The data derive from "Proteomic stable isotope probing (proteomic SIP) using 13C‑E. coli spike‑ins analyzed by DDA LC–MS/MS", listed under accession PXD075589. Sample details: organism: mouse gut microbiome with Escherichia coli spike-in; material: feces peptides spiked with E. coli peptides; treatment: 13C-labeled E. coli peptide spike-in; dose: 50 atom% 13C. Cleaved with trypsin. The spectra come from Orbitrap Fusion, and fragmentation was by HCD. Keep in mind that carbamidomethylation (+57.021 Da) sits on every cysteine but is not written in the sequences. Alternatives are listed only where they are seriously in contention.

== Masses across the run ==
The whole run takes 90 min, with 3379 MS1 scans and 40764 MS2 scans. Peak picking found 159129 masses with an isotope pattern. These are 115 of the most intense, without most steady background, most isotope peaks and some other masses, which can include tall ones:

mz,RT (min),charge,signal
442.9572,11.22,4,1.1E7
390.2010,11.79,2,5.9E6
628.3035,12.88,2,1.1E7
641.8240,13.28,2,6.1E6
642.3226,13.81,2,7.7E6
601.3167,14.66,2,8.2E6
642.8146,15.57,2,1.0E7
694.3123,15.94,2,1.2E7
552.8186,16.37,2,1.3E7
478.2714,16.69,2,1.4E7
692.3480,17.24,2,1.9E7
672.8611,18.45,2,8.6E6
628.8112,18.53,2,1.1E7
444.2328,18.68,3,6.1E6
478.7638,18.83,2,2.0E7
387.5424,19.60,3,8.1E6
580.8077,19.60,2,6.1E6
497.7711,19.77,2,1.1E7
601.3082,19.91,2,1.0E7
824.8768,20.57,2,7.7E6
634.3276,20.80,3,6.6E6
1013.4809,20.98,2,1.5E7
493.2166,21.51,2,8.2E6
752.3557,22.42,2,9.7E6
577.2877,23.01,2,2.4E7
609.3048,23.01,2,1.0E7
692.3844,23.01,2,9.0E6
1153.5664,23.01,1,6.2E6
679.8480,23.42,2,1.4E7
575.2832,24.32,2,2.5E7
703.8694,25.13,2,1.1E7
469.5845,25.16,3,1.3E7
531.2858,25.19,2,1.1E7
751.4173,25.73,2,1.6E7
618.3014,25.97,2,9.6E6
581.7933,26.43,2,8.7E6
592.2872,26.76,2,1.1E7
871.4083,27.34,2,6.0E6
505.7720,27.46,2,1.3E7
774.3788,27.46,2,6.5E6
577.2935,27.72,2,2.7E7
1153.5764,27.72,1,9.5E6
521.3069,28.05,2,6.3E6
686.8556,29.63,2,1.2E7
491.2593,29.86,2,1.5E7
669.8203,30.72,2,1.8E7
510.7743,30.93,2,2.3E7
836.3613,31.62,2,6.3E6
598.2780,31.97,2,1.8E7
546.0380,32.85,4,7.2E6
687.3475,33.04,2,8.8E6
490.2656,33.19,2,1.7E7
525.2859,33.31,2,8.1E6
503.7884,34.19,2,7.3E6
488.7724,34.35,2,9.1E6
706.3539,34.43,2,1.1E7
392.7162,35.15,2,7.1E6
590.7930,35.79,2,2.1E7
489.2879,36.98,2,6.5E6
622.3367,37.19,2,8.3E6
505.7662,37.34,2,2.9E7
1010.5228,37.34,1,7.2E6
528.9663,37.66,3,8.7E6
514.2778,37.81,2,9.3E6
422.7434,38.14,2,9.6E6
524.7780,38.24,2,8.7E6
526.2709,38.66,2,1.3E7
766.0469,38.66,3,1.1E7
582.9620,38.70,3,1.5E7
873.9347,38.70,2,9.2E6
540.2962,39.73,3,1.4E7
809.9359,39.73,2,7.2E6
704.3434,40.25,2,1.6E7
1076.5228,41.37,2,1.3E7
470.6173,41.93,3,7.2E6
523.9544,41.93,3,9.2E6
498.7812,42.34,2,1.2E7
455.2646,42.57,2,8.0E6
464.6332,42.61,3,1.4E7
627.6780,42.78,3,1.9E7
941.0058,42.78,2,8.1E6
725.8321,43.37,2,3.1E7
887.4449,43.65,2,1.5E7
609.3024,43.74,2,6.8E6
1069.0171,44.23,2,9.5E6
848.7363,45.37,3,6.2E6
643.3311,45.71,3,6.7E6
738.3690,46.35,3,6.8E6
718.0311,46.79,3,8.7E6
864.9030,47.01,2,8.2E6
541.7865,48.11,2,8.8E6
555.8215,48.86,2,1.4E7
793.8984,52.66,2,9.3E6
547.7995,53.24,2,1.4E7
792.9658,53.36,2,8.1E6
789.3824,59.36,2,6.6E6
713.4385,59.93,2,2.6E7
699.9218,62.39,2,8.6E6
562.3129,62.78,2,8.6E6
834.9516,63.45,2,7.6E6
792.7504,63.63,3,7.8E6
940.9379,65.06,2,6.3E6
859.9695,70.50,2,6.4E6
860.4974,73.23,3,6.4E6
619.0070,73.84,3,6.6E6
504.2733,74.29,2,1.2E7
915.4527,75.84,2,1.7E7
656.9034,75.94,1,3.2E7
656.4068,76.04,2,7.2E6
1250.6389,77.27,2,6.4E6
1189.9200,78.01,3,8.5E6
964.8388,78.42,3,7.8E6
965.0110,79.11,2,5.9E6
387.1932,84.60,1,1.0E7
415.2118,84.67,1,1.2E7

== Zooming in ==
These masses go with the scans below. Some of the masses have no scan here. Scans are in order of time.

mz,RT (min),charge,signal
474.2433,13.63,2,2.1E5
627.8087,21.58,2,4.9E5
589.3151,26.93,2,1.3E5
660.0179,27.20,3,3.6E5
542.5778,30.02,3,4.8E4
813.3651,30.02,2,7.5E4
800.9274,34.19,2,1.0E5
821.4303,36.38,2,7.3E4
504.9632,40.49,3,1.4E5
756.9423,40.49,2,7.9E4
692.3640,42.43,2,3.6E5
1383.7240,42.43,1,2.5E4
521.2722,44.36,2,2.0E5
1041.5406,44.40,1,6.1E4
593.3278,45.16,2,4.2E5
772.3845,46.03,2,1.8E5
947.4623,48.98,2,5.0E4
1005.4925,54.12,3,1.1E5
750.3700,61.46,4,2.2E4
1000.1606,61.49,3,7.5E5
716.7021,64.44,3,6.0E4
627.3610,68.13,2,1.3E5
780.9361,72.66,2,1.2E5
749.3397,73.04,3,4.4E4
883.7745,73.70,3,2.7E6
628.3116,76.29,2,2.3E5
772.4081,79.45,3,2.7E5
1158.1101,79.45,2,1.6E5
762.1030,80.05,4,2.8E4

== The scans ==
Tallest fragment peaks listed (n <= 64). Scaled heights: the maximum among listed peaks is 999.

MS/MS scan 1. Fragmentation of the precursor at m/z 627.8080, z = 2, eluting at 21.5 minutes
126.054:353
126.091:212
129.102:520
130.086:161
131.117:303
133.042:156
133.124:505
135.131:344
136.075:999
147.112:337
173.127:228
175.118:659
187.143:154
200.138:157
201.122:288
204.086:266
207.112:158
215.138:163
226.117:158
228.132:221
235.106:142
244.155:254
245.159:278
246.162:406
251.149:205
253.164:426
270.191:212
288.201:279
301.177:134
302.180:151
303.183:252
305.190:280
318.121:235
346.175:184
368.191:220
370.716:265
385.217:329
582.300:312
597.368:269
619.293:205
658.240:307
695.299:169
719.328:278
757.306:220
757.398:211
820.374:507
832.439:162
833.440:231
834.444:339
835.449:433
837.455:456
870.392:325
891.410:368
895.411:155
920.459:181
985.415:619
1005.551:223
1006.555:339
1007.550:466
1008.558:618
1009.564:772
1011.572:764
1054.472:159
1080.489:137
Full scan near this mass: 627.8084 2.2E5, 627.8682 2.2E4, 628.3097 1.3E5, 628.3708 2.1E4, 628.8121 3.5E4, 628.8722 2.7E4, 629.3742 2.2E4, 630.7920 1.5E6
ID: LSYATSDDNLR (very likely, 90%)
Peak identities: 136.08: Y immonium, 173.13: a2, 175.12: y1, 201.12: b2, 270.19: y2-H2O, 288.20: y2, 346.18: b3-H2O, 385.22: y3-NH3, 719.33: y6, 820.37: y7, 891.41: y8, 1054.47: y9

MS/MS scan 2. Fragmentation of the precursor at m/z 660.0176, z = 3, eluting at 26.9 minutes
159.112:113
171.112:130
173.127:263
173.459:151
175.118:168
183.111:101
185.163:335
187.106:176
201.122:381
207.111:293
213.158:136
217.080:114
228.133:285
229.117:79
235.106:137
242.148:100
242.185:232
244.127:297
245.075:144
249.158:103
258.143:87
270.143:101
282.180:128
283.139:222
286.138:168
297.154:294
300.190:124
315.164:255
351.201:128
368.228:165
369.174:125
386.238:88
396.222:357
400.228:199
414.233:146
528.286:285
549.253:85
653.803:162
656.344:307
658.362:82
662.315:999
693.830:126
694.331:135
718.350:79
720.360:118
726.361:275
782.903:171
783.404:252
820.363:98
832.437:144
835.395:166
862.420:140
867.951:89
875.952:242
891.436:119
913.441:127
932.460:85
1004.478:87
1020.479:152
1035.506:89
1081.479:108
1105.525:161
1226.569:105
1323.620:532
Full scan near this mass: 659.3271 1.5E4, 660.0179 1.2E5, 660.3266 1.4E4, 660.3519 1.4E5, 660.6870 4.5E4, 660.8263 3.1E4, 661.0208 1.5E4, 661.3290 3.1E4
ID: GGLSVIKPPTDEQQQRPQ (near certain, 99%)
Peak identities: 159.11: internal SV-CO, 171.11: internal GL, 173.13: internal LS-CO, 183.11: internal LS-H2O, 185.16: internal VI-CO, 187.11: internal SV, 201.12: internal LS, 213.16: internal VI, 217.08: internal TD, 228.13: b3, 242.19: internal IK, 244.13: y2, 245.08: internal DE, 258.14: internal GLS, 282.18: internal LSV-H2O, 297.15: b4-H2O, 300.19: internal LSV, 315.16: b4, 386.24: a5, 396.22: b5-H2O, 400.23: y3, 414.23: b5, 528.29: y4, 653.80: y11-NH3++, 656.34: y5, 662.32: y11++, 726.36: y12++, 782.90: y13++, 783.40: y13++ iso1, 832.44: y14++, 867.95: b16++, 875.95: y15++, 913.44: y7, 1226.57: y10, 1323.62: y11

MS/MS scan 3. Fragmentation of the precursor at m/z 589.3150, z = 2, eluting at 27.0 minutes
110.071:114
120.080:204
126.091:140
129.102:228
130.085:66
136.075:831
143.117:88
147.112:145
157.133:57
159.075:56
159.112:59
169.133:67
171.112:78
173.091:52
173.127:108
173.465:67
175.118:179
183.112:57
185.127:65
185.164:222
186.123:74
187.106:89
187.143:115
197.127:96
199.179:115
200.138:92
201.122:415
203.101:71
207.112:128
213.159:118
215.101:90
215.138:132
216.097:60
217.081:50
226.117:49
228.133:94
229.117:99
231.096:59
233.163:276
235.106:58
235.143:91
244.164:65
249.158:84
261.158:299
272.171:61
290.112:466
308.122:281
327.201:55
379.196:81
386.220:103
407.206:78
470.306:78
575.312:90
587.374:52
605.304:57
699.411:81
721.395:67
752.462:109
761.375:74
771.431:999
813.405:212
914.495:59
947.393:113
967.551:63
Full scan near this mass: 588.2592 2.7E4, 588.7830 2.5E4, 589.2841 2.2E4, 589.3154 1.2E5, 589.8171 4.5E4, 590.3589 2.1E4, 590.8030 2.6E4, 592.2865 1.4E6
ID: GSYVPVAETVR (toss-up, 60%)
Peak identities: 136.08: Y immonium, 175.12: y1, 290.11: b3-H2O, 308.12: b3, 386.22: y7++, 575.31: y5, 771.43: y7

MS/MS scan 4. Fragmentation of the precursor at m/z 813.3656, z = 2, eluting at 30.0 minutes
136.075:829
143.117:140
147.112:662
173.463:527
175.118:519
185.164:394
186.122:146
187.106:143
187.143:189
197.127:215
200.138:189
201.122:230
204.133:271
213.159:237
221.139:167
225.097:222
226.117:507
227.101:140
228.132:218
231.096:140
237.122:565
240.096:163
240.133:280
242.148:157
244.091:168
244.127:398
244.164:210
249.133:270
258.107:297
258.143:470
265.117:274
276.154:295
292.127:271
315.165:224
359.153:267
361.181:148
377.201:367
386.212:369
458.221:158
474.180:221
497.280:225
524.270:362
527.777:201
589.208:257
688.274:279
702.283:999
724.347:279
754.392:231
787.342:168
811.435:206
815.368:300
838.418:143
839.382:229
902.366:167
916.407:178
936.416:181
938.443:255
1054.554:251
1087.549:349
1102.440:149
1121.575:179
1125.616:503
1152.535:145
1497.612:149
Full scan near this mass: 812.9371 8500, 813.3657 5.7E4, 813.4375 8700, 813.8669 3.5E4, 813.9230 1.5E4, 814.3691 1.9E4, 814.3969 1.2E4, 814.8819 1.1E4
ID: KDDDDVVDAEFTEK (near certain, 99%)
Peak identities: 147.11: y1, 226.12: b2-H2O, 227.10: b2-NH3, 244.13: b2, 258.14: y2-H2O, 276.15: y2, 359.15: b3, 377.20: y3, 474.18: b4, 524.27: y4, 589.21: b5, 688.27: b6, 724.35: y6, 787.34: b7, 839.38: y7, 902.37: b8, 938.44: y8, 1102.44: b10, 1152.54: y10, 1497.61: y13

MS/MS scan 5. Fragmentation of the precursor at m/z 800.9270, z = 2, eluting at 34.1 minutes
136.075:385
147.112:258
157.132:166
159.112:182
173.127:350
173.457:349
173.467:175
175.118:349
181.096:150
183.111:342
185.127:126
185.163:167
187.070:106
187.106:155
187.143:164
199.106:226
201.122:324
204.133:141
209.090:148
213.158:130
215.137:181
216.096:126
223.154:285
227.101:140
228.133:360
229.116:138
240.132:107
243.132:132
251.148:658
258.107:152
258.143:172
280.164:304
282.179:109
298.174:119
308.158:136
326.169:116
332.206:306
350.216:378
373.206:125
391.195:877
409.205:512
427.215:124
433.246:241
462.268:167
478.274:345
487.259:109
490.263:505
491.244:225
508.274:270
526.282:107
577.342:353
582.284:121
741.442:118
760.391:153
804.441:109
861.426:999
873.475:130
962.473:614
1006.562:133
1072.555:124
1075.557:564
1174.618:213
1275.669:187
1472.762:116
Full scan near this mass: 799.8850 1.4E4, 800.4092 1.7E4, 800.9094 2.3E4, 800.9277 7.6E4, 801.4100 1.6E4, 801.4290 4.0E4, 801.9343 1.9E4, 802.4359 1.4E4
ID: EPVTVLTPSSVSEQK (near certain, 99%)
Peak identities: 147.11: y1, 199.11: a2, 209.09: b2-H2O, 227.10: b2, 258.14: y2-NH3, 298.17: a3, 308.16: b3-H2O, 326.17: b3, 409.21: b4-H2O, 427.22: b4, 491.24: y4, 508.27: b5-H2O, 526.28: b5, 861.43: y8, 962.47: y9, 1075.56: y10, 1174.62: y11, 1275.67: y12

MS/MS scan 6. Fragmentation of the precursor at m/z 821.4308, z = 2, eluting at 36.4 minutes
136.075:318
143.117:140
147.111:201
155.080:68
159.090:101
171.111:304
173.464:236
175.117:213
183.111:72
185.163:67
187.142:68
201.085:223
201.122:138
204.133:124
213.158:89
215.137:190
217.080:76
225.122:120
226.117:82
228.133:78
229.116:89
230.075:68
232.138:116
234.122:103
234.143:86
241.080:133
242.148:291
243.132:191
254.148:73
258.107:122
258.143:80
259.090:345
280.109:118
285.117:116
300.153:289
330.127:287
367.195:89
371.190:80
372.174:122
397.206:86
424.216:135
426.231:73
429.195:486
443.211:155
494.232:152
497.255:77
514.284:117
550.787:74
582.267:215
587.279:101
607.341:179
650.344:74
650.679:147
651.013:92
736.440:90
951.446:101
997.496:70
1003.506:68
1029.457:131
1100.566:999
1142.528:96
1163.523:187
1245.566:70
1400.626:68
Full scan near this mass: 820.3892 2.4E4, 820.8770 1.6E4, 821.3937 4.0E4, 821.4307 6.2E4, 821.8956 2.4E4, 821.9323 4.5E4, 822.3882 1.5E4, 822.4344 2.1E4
ID: no reliable match
Some peaks fit a peptide that may have been co-isolated: IQEELGDAAQYGYGK/2 at m/z 821.39, with 147.11: y1, 204.13: y2, 242.15: b2, 367.20: y3, 371.19: b3, 424.22: y4, 587.28: y5, 1029.46: y10, 1400.63: y13

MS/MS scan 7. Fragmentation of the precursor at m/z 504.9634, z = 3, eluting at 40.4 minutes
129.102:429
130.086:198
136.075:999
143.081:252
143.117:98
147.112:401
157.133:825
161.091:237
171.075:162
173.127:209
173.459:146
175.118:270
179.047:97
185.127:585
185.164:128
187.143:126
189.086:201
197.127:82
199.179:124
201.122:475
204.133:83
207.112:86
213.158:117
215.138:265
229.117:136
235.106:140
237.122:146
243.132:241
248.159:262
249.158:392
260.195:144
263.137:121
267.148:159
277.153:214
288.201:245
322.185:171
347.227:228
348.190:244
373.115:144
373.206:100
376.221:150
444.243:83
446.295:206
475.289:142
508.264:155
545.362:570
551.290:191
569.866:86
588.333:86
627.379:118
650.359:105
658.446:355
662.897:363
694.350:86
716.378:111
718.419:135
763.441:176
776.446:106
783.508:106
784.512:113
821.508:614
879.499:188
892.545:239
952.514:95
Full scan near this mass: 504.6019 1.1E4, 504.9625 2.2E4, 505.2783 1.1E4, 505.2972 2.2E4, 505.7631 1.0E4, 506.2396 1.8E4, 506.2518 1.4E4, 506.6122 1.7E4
ID: STADTVRPALQLIK (very likely, 90%)
Peak identities: 129.10: y1-H2O, 130.09: y1-NH3, 147.11: y1, 161.09: a2, 171.08: b2-H2O, 187.14: y3++, 189.09: b2, 260.20: y2, 569.87: y10++, 627.38: y11++, 662.90: y12++

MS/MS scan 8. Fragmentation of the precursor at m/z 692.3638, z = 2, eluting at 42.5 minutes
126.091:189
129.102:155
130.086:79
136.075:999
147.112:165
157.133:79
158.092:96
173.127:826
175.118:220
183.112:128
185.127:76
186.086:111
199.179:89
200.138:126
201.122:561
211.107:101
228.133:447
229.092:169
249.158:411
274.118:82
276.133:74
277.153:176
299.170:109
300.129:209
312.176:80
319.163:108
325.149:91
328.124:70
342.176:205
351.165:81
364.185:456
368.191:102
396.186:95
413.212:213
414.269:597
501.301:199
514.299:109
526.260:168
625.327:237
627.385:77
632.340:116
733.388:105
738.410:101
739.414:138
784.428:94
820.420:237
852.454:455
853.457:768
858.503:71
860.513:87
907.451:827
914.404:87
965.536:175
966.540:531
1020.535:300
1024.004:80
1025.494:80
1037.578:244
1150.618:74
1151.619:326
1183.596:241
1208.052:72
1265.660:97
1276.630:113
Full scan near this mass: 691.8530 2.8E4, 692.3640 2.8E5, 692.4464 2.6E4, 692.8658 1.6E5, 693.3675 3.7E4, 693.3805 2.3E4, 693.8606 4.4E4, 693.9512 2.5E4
ID: SIYLSSTMSPGIK (near certain, 99%)
Peak identities: 129.10: y1-H2O, 130.09: y1-NH3, 136.08: Y immonium, 147.11: y1, 173.13: a2, 183.11: b2-H2O, 201.12: b2, 249.16: internal IY-CO, 277.15: internal IY, 364.19: b3, 414.27: y4, 501.30: y5, 632.34: y6, 733.39: y7, 820.42: y8, 907.45: y9, 1020.54: y10, 1183.60: y11

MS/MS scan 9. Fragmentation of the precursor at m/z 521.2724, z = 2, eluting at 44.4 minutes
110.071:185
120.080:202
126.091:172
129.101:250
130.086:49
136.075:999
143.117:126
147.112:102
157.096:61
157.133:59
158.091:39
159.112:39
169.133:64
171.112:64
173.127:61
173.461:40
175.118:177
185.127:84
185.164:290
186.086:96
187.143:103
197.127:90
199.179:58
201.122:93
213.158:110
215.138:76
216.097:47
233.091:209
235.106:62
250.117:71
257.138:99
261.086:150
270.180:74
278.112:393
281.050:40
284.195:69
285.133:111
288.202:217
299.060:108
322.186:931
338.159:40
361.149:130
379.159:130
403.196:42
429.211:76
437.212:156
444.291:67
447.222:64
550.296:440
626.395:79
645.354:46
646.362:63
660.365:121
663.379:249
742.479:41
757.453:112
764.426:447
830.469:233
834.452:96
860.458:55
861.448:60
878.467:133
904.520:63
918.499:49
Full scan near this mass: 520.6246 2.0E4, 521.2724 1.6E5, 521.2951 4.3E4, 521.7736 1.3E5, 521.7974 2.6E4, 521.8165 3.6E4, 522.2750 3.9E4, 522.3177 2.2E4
ID: YNTIIDFR (near certain, 99%)
Peak identities: 120.08: F immonium, 136.08: Y immonium, 158.09: y1-NH3, 175.12: y1, 187.14: internal TI-CO, 197.13: internal TI-H2O, 215.14: internal TI, 216.10: internal NT, 250.12: a2, 261.09: b2-NH3, 278.11: b2, 322.19: y2, 361.15: b3-H2O, 379.16: b3, 437.21: y3, 550.30: y4, 663.38: y5, 764.43: y6, 860.46: y7-H2O, 861.45: y7-NH3, 878.47: y7

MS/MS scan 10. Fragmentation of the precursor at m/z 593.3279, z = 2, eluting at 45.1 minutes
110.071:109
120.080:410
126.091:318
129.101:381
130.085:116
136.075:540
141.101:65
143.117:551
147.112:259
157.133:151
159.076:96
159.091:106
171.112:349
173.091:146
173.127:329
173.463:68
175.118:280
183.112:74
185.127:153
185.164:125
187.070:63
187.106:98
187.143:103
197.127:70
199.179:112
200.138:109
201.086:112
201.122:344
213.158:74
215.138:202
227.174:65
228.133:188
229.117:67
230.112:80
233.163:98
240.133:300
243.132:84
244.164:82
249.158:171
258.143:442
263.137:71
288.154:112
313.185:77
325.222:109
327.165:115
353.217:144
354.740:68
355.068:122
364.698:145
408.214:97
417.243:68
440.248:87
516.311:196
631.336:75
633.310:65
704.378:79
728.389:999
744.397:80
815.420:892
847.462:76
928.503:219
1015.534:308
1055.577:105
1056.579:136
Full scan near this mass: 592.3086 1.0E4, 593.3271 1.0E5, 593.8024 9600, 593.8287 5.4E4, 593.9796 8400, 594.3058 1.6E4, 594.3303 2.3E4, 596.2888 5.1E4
ID: GLSLSPDVIER (near certain, 99%)
Peak identities: 143.12: a2, 171.11: b2, 173.13: internal LS-CO, 175.12: y1, 183.11: internal LS-H2O, 185.16: internal VI-CO, 201.12: internal LS, 213.16: internal VI, 215.14: internal IE-CO, 240.13: b3-H2O, 243.13: internal IE, 258.14: b3, 288.15: internal SLS, 353.22: b4-H2O, 364.70: y6++, 408.21: y7++, 417.24: y3, 440.25: b5-H2O, 516.31: y4, 631.34: y5, 728.39: y6, 815.42: y7, 928.50: y8, 1015.53: y9

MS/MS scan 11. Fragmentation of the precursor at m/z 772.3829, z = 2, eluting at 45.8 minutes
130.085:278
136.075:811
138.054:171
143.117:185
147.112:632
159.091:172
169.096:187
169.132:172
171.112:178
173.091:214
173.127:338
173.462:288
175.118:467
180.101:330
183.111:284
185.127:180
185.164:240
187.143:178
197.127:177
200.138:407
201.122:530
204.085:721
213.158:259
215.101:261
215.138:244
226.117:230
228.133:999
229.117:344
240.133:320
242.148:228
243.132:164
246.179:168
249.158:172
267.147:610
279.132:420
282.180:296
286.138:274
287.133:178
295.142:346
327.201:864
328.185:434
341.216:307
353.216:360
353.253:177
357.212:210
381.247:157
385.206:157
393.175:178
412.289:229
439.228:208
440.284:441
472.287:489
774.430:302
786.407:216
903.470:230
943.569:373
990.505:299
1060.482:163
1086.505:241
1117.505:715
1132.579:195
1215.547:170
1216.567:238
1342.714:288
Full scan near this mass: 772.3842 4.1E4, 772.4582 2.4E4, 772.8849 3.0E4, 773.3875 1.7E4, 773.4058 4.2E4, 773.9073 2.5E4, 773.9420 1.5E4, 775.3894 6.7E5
ID: VDIVGNCAYIYTR (near certain, 99%)
Peak identities: 136.08: Y immonium, 175.12: y1, 215.10: b2, 328.19: b3, 439.23: y3, 786.41: y6, 1060.48: y8, 1117.51: y9, 1216.57: y10

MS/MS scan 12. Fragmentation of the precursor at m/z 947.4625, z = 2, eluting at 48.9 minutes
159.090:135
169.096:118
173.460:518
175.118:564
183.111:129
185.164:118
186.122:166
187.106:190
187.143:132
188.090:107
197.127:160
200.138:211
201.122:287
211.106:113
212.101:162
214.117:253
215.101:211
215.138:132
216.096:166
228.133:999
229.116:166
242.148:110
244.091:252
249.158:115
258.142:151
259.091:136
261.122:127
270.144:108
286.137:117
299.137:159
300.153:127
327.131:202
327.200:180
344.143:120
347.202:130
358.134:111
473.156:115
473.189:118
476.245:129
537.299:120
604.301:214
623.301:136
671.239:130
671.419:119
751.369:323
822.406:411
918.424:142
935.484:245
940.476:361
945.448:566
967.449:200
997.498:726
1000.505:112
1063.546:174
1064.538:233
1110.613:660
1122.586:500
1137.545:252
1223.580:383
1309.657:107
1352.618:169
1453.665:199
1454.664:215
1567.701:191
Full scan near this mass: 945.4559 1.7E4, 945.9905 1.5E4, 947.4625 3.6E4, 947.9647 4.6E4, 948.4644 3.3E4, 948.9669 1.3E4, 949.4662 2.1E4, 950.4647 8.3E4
ID: INVNTECQLAFQEATR (near certain, 99%)
Peak identities: 175.12: y1, 200.14: a2, 211.11: b2-NH3, 228.13: b2, 327.20: b3, 347.20: y3, 476.25: y4, 604.30: y5, 751.37: y6, 822.41: y7, 935.48: y8, 1063.55: y9, 1223.58: y10, 1352.62: y11, 1453.67: y12, 1454.66: y12 iso1, 1567.70: y13

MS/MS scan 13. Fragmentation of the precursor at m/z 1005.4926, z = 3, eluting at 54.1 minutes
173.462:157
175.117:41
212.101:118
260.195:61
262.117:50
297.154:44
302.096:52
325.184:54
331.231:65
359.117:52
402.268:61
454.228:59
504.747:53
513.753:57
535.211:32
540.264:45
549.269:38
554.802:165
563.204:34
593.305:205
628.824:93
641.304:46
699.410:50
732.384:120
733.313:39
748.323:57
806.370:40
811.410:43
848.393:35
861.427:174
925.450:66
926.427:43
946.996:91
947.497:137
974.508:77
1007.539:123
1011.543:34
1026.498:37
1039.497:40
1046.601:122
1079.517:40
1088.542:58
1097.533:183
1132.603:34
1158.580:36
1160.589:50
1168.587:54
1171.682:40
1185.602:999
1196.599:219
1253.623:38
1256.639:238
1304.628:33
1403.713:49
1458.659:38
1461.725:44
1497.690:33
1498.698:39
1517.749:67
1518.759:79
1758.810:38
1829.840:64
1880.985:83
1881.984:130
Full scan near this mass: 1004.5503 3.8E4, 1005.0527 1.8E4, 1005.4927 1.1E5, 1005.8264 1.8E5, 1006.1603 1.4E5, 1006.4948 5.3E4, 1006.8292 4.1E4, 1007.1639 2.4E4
ID: SVLHGM[+15.9949]GLNTAVGDEGGFAPNLESNEAAIK (near certain, 98%)
Peak identities: 212.10: internal PN, 260.20: y2, 262.12: internal GGF, 302.10: internal GDE, 325.18: internal PNL, 331.23: y3, 359.12: internal GDEG, 402.27: y4, 454.23: b9-H2O++, 504.75: b10-H2O++, 513.75: b10++, 540.26: b11-H2O++, 549.27: b11++, 593.31: y11++, 628.82: y12++, 641.30: b6, 732.38: y7, 806.37: b17++, 811.41: b8, 861.43: y8, 925.45: b9, 974.51: y9, 1026.50: b10, 1079.52: b11-H2O, 1088.54: y10, 1097.53: b11, 1132.60: b12-CH4SO, 1168.59: y11-NH3, 1185.60: y11, 1196.60: b12, 1253.62: b13, 1256.64: y12, 1403.71: y13, 1497.69: b15, 1498.70: b15 iso1, 1517.75: y15, 1518.76: y15 iso1, 1758.81: b18, 1829.84: b19

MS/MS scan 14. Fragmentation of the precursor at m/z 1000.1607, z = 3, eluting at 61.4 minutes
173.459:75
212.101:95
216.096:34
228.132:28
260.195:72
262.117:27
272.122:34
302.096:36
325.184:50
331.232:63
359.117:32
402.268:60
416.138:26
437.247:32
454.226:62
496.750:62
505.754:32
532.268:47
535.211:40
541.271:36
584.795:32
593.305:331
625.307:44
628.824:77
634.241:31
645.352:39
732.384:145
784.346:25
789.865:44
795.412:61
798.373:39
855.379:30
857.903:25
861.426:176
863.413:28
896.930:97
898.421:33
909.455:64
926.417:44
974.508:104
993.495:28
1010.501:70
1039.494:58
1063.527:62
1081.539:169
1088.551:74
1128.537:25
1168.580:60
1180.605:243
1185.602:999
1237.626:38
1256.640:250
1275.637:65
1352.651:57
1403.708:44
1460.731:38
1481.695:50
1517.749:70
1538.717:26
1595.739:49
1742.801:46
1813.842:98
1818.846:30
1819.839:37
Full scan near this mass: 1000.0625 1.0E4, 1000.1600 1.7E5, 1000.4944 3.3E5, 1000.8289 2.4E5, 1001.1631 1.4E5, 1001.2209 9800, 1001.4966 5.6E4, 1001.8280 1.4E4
Compared with scan 13, the neutral mass is about 16.00 Da lighter. The peaks in common include that scan's y9, y10, y11, y11++, y12, y12++, y13 and y15. Shifted by that mass, divided by the ion's charge: scan 13's b6 to 625.31, b8 to 795.41, b9 to 909.46, b10 to 1010.50, b10++ to 505.75.
ID: SVLHGMGLNTAVGDEGGFAPNLESNEAAIK (near certain, 99%)
Peak identities: 212.10: internal PN, 216.10: internal NT, 228.13: internal LN, 260.20: y2, 262.12: internal GGF, 272.12: internal VGD, 302.10: internal GDE, 325.18: internal PNL, 331.23: y3, 359.12: internal GDEG, 402.27: y4, 437.25: b4, 454.23: internal PNLE, 496.75: b10-H2O++, 505.75: b10++, 532.27: b11-H2O++, 541.27: b11++, 584.80: y11-NH3++, 593.31: y11++, 625.31: b6, 628.82: y12++, 645.35: y6, 732.38: y7, 789.87: b17-NH3++, 795.41: b8, 798.37: b17++, 861.43: y8, 898.42: b19-H2O++, 909.46: b9, 974.51: y9, 1010.50: b10, 1063.53: b11-H2O, 1081.54: b11, 1088.55: y10, 1168.58: y11-NH3, 1180.61: b12, 1185.60: y11, 1237.63: b13, 1256.64: y12, 1352.65: b14, 1403.71: y13, 1460.73: y14, 1481.70: b15, 1517.75: y15, 1538.72: b16, 1595.74: b17, 1742.80: b18, 1813.84: b19, 1818.85: y18, 1819.84: y18 iso1

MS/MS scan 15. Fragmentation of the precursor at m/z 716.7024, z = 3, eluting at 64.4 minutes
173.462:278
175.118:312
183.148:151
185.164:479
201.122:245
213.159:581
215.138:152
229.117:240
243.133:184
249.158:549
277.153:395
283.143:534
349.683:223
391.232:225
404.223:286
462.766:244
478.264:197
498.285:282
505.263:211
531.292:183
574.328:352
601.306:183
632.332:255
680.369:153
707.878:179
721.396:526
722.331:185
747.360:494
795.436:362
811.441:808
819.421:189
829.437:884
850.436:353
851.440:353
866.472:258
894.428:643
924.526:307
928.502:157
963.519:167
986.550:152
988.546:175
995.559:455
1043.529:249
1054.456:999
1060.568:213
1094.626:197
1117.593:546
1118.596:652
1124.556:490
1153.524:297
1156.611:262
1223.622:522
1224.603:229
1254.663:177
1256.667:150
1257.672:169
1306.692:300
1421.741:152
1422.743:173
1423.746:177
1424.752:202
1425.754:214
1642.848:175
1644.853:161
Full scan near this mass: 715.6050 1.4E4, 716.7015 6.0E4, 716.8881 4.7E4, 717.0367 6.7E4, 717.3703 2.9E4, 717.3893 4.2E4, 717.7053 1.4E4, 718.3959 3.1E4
ID: FRPEAPIIAVCFDEVTQR (near certain, 99%)
Peak identities: 175.12: y1, 349.68: b6++, 404.22: y3, 462.77: b8++, 498.29: b9++, 601.31: b5, 632.33: y5, 747.36: y6, 811.44: b7, 894.43: y7, 924.53: b8, 995.56: b9, 1054.46: y8, 1094.63: b10, 1153.52: y9, 1254.66: b11

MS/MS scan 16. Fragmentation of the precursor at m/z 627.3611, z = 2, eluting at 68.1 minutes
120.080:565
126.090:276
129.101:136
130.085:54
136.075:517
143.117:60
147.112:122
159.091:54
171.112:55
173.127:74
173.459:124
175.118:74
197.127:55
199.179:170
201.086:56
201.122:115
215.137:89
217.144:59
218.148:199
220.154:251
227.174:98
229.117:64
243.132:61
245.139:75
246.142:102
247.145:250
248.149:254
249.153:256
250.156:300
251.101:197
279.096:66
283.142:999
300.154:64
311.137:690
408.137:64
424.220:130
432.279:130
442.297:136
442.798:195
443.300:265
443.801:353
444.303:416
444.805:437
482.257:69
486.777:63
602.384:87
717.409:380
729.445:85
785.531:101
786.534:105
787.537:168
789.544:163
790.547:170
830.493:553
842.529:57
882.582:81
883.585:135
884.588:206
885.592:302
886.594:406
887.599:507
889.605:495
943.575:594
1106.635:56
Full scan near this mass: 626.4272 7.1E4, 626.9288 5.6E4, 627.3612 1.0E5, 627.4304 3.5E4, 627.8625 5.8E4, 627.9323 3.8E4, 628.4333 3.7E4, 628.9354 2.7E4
ID: FYIIDAVTLAK (near certain, 99%)
Peak identities: 120.08: F immonium, 129.10: y1-H2O, 130.09: y1-NH3, 136.08: Y immonium, 147.11: y1, 201.12: y2-NH3, 218.15: y2, 283.14: a2, 300.15: internal IDA, 311.14: b2, 424.22: b3, 432.28: y4, 602.38: y6, 717.41: y7, 830.49: y8, 943.58: y9, 1106.64: y10

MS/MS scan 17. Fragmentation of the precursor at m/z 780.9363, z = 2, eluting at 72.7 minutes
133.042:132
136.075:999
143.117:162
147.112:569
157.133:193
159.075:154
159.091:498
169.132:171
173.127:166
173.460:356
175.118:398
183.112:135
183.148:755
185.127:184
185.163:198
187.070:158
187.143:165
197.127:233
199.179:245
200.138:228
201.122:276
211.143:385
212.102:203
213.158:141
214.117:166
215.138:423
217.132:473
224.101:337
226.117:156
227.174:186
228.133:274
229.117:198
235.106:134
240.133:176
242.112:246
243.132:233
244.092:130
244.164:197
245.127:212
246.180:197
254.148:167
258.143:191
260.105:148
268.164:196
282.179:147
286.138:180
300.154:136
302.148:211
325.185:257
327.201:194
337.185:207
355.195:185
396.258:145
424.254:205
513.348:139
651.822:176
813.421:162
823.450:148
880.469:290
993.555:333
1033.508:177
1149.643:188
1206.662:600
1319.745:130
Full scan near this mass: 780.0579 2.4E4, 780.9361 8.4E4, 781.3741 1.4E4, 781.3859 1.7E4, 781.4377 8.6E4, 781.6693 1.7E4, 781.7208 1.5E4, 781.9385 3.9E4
ID: GSPLGGVITNYLLEK (very likely, 90%)
Peak identities: 136.08: Y immonium, 147.11: y1, 214.12: a3, 224.10: b3-H2O, 228.13: internal LGG, 242.11: b3, 258.14: y2-H2O, 268.16: internal PLG, 325.19: internal PLGG, 327.20: a4, 337.19: b4-H2O, 355.20: b4, 424.25: internal PLGGV, 880.47: y7, 993.56: y8, 1149.64: y10, 1206.66: y11, 1319.75: y12

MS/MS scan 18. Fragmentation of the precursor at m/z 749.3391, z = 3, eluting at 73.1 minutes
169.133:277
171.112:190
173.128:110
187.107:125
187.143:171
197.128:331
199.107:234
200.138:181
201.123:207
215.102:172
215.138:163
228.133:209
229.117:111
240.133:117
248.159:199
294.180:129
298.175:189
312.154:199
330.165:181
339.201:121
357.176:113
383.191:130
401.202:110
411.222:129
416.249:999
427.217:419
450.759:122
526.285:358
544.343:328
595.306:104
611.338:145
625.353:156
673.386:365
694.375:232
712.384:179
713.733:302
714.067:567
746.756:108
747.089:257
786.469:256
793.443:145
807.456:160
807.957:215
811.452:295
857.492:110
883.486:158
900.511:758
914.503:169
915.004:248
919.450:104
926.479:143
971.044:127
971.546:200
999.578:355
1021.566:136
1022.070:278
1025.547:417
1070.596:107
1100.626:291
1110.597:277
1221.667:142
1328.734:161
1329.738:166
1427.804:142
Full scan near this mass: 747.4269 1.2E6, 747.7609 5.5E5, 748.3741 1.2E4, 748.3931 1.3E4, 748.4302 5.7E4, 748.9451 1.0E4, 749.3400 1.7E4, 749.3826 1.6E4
ID: unidentified

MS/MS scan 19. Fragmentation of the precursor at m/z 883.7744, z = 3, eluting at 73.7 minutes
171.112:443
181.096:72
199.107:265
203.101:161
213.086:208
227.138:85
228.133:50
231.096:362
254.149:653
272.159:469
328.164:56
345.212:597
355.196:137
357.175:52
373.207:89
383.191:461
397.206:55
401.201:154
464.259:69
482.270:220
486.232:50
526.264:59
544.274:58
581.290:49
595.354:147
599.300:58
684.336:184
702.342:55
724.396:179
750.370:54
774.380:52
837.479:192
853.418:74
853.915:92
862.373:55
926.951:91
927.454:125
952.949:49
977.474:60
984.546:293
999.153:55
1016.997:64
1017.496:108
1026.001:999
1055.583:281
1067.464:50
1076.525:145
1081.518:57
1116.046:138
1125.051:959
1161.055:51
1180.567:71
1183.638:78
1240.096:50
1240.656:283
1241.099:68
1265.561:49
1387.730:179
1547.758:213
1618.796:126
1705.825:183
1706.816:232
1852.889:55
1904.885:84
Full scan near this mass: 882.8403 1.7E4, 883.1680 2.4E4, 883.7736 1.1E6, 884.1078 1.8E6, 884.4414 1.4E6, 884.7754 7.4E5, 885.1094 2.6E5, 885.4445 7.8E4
ID: GITEPTPTFSACFGQAFLELHPTK (near certain, 99%)
Peak identities: 171.11: b2, 181.10: internal PT-H2O, 199.11: internal PT, 203.10: internal TE-CO, 213.09: internal TE-H2O, 231.10: internal TE, 254.15: b3-H2O, 272.16: b3, 345.21: y3, 373.21: a4, 383.19: b4-H2O, 397.21: internal PTPT, 401.20: b4, 464.26: y4-H2O, 482.27: y4, 544.27: internal PTPTF, 581.29: b6-H2O, 595.35: y5, 599.30: b6, 724.40: y6, 774.38: y13++, 837.48: y7, 853.42: y15++, 853.92: y15++ iso1, 926.95: y16++, 927.45: y16++ iso1, 977.47: y17++, 984.55: y8, 1017.00: y18-H2O++, 1017.50: y18-NH3++, 1026.00: y18++, 1055.58: y9, 1076.53: y19++, 1116.05: y20-H2O++, 1125.05: y20++, 1180.57: y21-H2O++, 1183.64: y10, 1240.10: y22++, 1240.66: y11, 1387.73: y12, 1547.76: y13, 1618.80: y14, 1705.83: y15, 1706.82: y15 iso1, 1852.89: y16

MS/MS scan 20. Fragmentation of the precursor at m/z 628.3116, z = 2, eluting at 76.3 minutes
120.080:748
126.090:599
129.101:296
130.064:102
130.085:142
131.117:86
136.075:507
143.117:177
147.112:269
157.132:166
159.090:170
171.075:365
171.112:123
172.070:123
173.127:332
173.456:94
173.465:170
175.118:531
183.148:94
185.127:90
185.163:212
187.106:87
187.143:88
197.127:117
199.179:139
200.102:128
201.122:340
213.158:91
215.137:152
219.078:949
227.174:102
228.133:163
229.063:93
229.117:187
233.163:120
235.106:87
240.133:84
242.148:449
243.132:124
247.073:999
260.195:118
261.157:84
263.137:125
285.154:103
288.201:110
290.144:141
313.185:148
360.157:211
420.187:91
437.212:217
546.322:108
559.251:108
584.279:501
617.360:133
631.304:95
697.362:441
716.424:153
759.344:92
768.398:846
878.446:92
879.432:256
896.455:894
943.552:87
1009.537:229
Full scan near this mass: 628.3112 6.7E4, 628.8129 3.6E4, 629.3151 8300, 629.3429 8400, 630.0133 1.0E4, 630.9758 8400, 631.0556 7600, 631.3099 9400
ID: DMIQALFFDR (near certain, 99%)
Peak identities: 120.08: F immonium, 157.13: internal AL-CO, 175.12: y1, 185.13: internal AL, 200.10: internal QA, 219.08: a2, 229.06: b2-H2O, 233.16: internal LF-CO, 242.15: internal IQ, 247.07: b2, 261.16: internal LF, 290.14: y2, 313.19: internal IQA, 360.16: b3, 420.19: y3-NH3, 437.21: y3, 559.25: b5, 584.28: y4, 697.36: y5, 768.40: y6, 878.45: y7-H2O, 879.43: y7-NH3, 896.46: y7, 1009.54: y8

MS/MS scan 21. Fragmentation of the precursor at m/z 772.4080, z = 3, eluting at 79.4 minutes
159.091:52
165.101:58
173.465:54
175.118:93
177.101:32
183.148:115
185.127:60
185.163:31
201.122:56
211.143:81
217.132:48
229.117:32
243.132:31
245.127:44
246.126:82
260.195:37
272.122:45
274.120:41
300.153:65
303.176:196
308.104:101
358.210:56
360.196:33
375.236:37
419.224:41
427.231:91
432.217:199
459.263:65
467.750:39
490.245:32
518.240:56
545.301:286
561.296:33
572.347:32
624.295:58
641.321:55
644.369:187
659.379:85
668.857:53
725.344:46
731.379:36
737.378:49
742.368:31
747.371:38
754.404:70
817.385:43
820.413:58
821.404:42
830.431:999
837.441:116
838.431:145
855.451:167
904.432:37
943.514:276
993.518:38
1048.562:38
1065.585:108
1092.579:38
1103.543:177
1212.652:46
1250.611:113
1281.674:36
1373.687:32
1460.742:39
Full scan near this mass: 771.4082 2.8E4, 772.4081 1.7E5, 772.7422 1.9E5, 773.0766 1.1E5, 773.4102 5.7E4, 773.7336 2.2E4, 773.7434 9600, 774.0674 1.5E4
ID: LALDNNLTPIFCIGEVLEQR (near certain, 99%)
Peak identities: 175.12: y1, 183.15: internal PI-CO, 185.13: b2, 201.12: internal LD-CO, 211.14: internal PI, 229.12: internal LD, 243.13: internal LE, 246.13: internal CI-CO, 274.12: internal CI, 300.15: internal ALD, 303.18: y2, 308.10: internal FC, 358.21: internal PIF, 432.22: y3, 518.24: internal PIFC, 545.30: y4, 624.30: b6-NH3, 641.32: b6, 644.37: y5, 737.38: b7-NH3, 754.40: b7, 830.43: y7, 837.44: b8-H2O, 838.43: b8-NH3, 855.45: b8, 943.51: y8, 1048.56: b10-NH3, 1065.59: b10, 1103.54: y9, 1212.65: b11, 1250.61: y10, 1460.74: y12

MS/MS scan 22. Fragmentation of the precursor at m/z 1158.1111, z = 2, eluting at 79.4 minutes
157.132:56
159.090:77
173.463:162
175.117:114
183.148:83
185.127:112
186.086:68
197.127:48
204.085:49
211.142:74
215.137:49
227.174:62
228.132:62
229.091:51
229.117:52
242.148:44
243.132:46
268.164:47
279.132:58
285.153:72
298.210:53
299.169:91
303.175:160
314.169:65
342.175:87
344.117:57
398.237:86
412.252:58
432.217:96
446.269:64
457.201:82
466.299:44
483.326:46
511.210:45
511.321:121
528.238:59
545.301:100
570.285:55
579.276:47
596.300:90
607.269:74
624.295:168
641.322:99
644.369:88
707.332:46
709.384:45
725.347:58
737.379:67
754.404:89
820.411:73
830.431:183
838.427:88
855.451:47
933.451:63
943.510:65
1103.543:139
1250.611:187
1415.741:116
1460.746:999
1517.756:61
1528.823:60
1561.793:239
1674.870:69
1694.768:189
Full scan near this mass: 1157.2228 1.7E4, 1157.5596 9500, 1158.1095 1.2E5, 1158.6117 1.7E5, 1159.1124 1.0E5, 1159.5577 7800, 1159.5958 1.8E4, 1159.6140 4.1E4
The same neutral mass as scan 21, at another charge and at about the same time. The peaks in common include that scan's y3, y4, y5, y7, y8, y9, y10 and y12.
ID: LALDNNLTPIFCIGEVLEQR (near certain, 99%)
Peak identities: 157.13: a2, 175.12: y1, 183.15: internal PI-CO, 185.13: b2, 197.13: internal LT-H2O, 211.14: internal PI, 215.14: internal LT, 228.13: internal NL, 229.09: internal NN, 229.12: internal LD, 243.13: internal LE, 298.21: b3, 303.18: y2, 342.18: internal NNL, 344.12: internal DNN, 432.22: y3, 457.20: internal LDNN, 545.30: y4, 624.30: b6-NH3, 641.32: b6, 644.37: y5, 737.38: b7-NH3, 754.40: b7, 830.43: y7, 838.43: b8-NH3, 855.45: b8, 943.51: y8, 1103.54: y9, 1250.61: y10, 1460.75: y12, 1561.79: y13, 1674.87: y14

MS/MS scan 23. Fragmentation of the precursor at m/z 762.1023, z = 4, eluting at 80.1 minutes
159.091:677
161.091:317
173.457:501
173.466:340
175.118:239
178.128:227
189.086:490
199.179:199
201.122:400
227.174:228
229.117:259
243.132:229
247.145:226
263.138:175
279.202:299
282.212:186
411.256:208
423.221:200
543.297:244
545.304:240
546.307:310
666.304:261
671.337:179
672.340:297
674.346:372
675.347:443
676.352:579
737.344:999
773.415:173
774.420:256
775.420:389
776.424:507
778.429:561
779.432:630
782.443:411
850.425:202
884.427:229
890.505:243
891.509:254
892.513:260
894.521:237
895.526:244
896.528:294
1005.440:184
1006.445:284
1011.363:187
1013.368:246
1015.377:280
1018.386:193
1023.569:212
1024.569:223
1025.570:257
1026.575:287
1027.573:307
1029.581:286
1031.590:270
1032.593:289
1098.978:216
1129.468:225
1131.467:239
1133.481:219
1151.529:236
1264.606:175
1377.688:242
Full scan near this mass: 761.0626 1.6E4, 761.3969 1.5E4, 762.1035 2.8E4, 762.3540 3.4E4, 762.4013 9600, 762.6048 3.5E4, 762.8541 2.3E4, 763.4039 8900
ID: STNGDTHLGGDDFDHVIIDWLANEFEK (very likely, 90%)
Peak identities: 159.09: W immonium, 161.09: a2, 189.09: b2, 423.22: y3, 666.30: y5, 737.34: y6, 850.43: y7, 1005.44: b19++, 1151.53: y9, 1264.61: y10, 1377.69: y11

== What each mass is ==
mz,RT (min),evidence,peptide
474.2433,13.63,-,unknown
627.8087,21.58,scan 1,LSYATSDDNLR
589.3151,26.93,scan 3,GSYVPVAETVR (uncertain)
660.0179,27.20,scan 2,GGLSVIKPPTDEQQQRPQ
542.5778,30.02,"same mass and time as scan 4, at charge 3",KDDDDVVDAEFTEK
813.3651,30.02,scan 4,KDDDDVVDAEFTEK
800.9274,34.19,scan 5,EPVTVLTPSSVSEQK
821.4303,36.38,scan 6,unknown
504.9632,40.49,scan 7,STADTVRPALQLIK
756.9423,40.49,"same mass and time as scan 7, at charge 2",STADTVRPALQLIK
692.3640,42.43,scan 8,SIYLSSTMSPGIK
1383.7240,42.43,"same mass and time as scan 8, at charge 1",SIYLSSTMSPGIK
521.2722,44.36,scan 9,YNTIIDFR
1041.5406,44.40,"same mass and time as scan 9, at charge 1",YNTIIDFR
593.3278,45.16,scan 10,GLSLSPDVIER
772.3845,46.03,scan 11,VDIVGNCAYIYTR
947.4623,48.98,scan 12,INVNTECQLAFQEATR
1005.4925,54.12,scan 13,SVLHGM[+15.9949]GLNTAVGDEGGFAPNLESNEAAIK
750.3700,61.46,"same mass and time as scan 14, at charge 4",SVLHGMGLNTAVGDEGGFAPNLESNEAAIK
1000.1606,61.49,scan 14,SVLHGMGLNTAVGDEGGFAPNLESNEAAIK
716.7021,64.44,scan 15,FRPEAPIIAVCFDEVTQR
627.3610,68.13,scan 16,FYIIDAVTLAK
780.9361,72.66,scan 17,GSPLGGVITNYLLEK
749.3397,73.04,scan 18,unknown
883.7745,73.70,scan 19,GITEPTPTFSACFGQAFLELHPTK
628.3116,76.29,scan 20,DMIQALFFDR
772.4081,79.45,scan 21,LALDNNLTPIFCIGEVLEQR
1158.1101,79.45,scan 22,LALDNNLTPIFCIGEVLEQR
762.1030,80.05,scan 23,STNGDTHLGGDDFDHVIIDWLANEFEK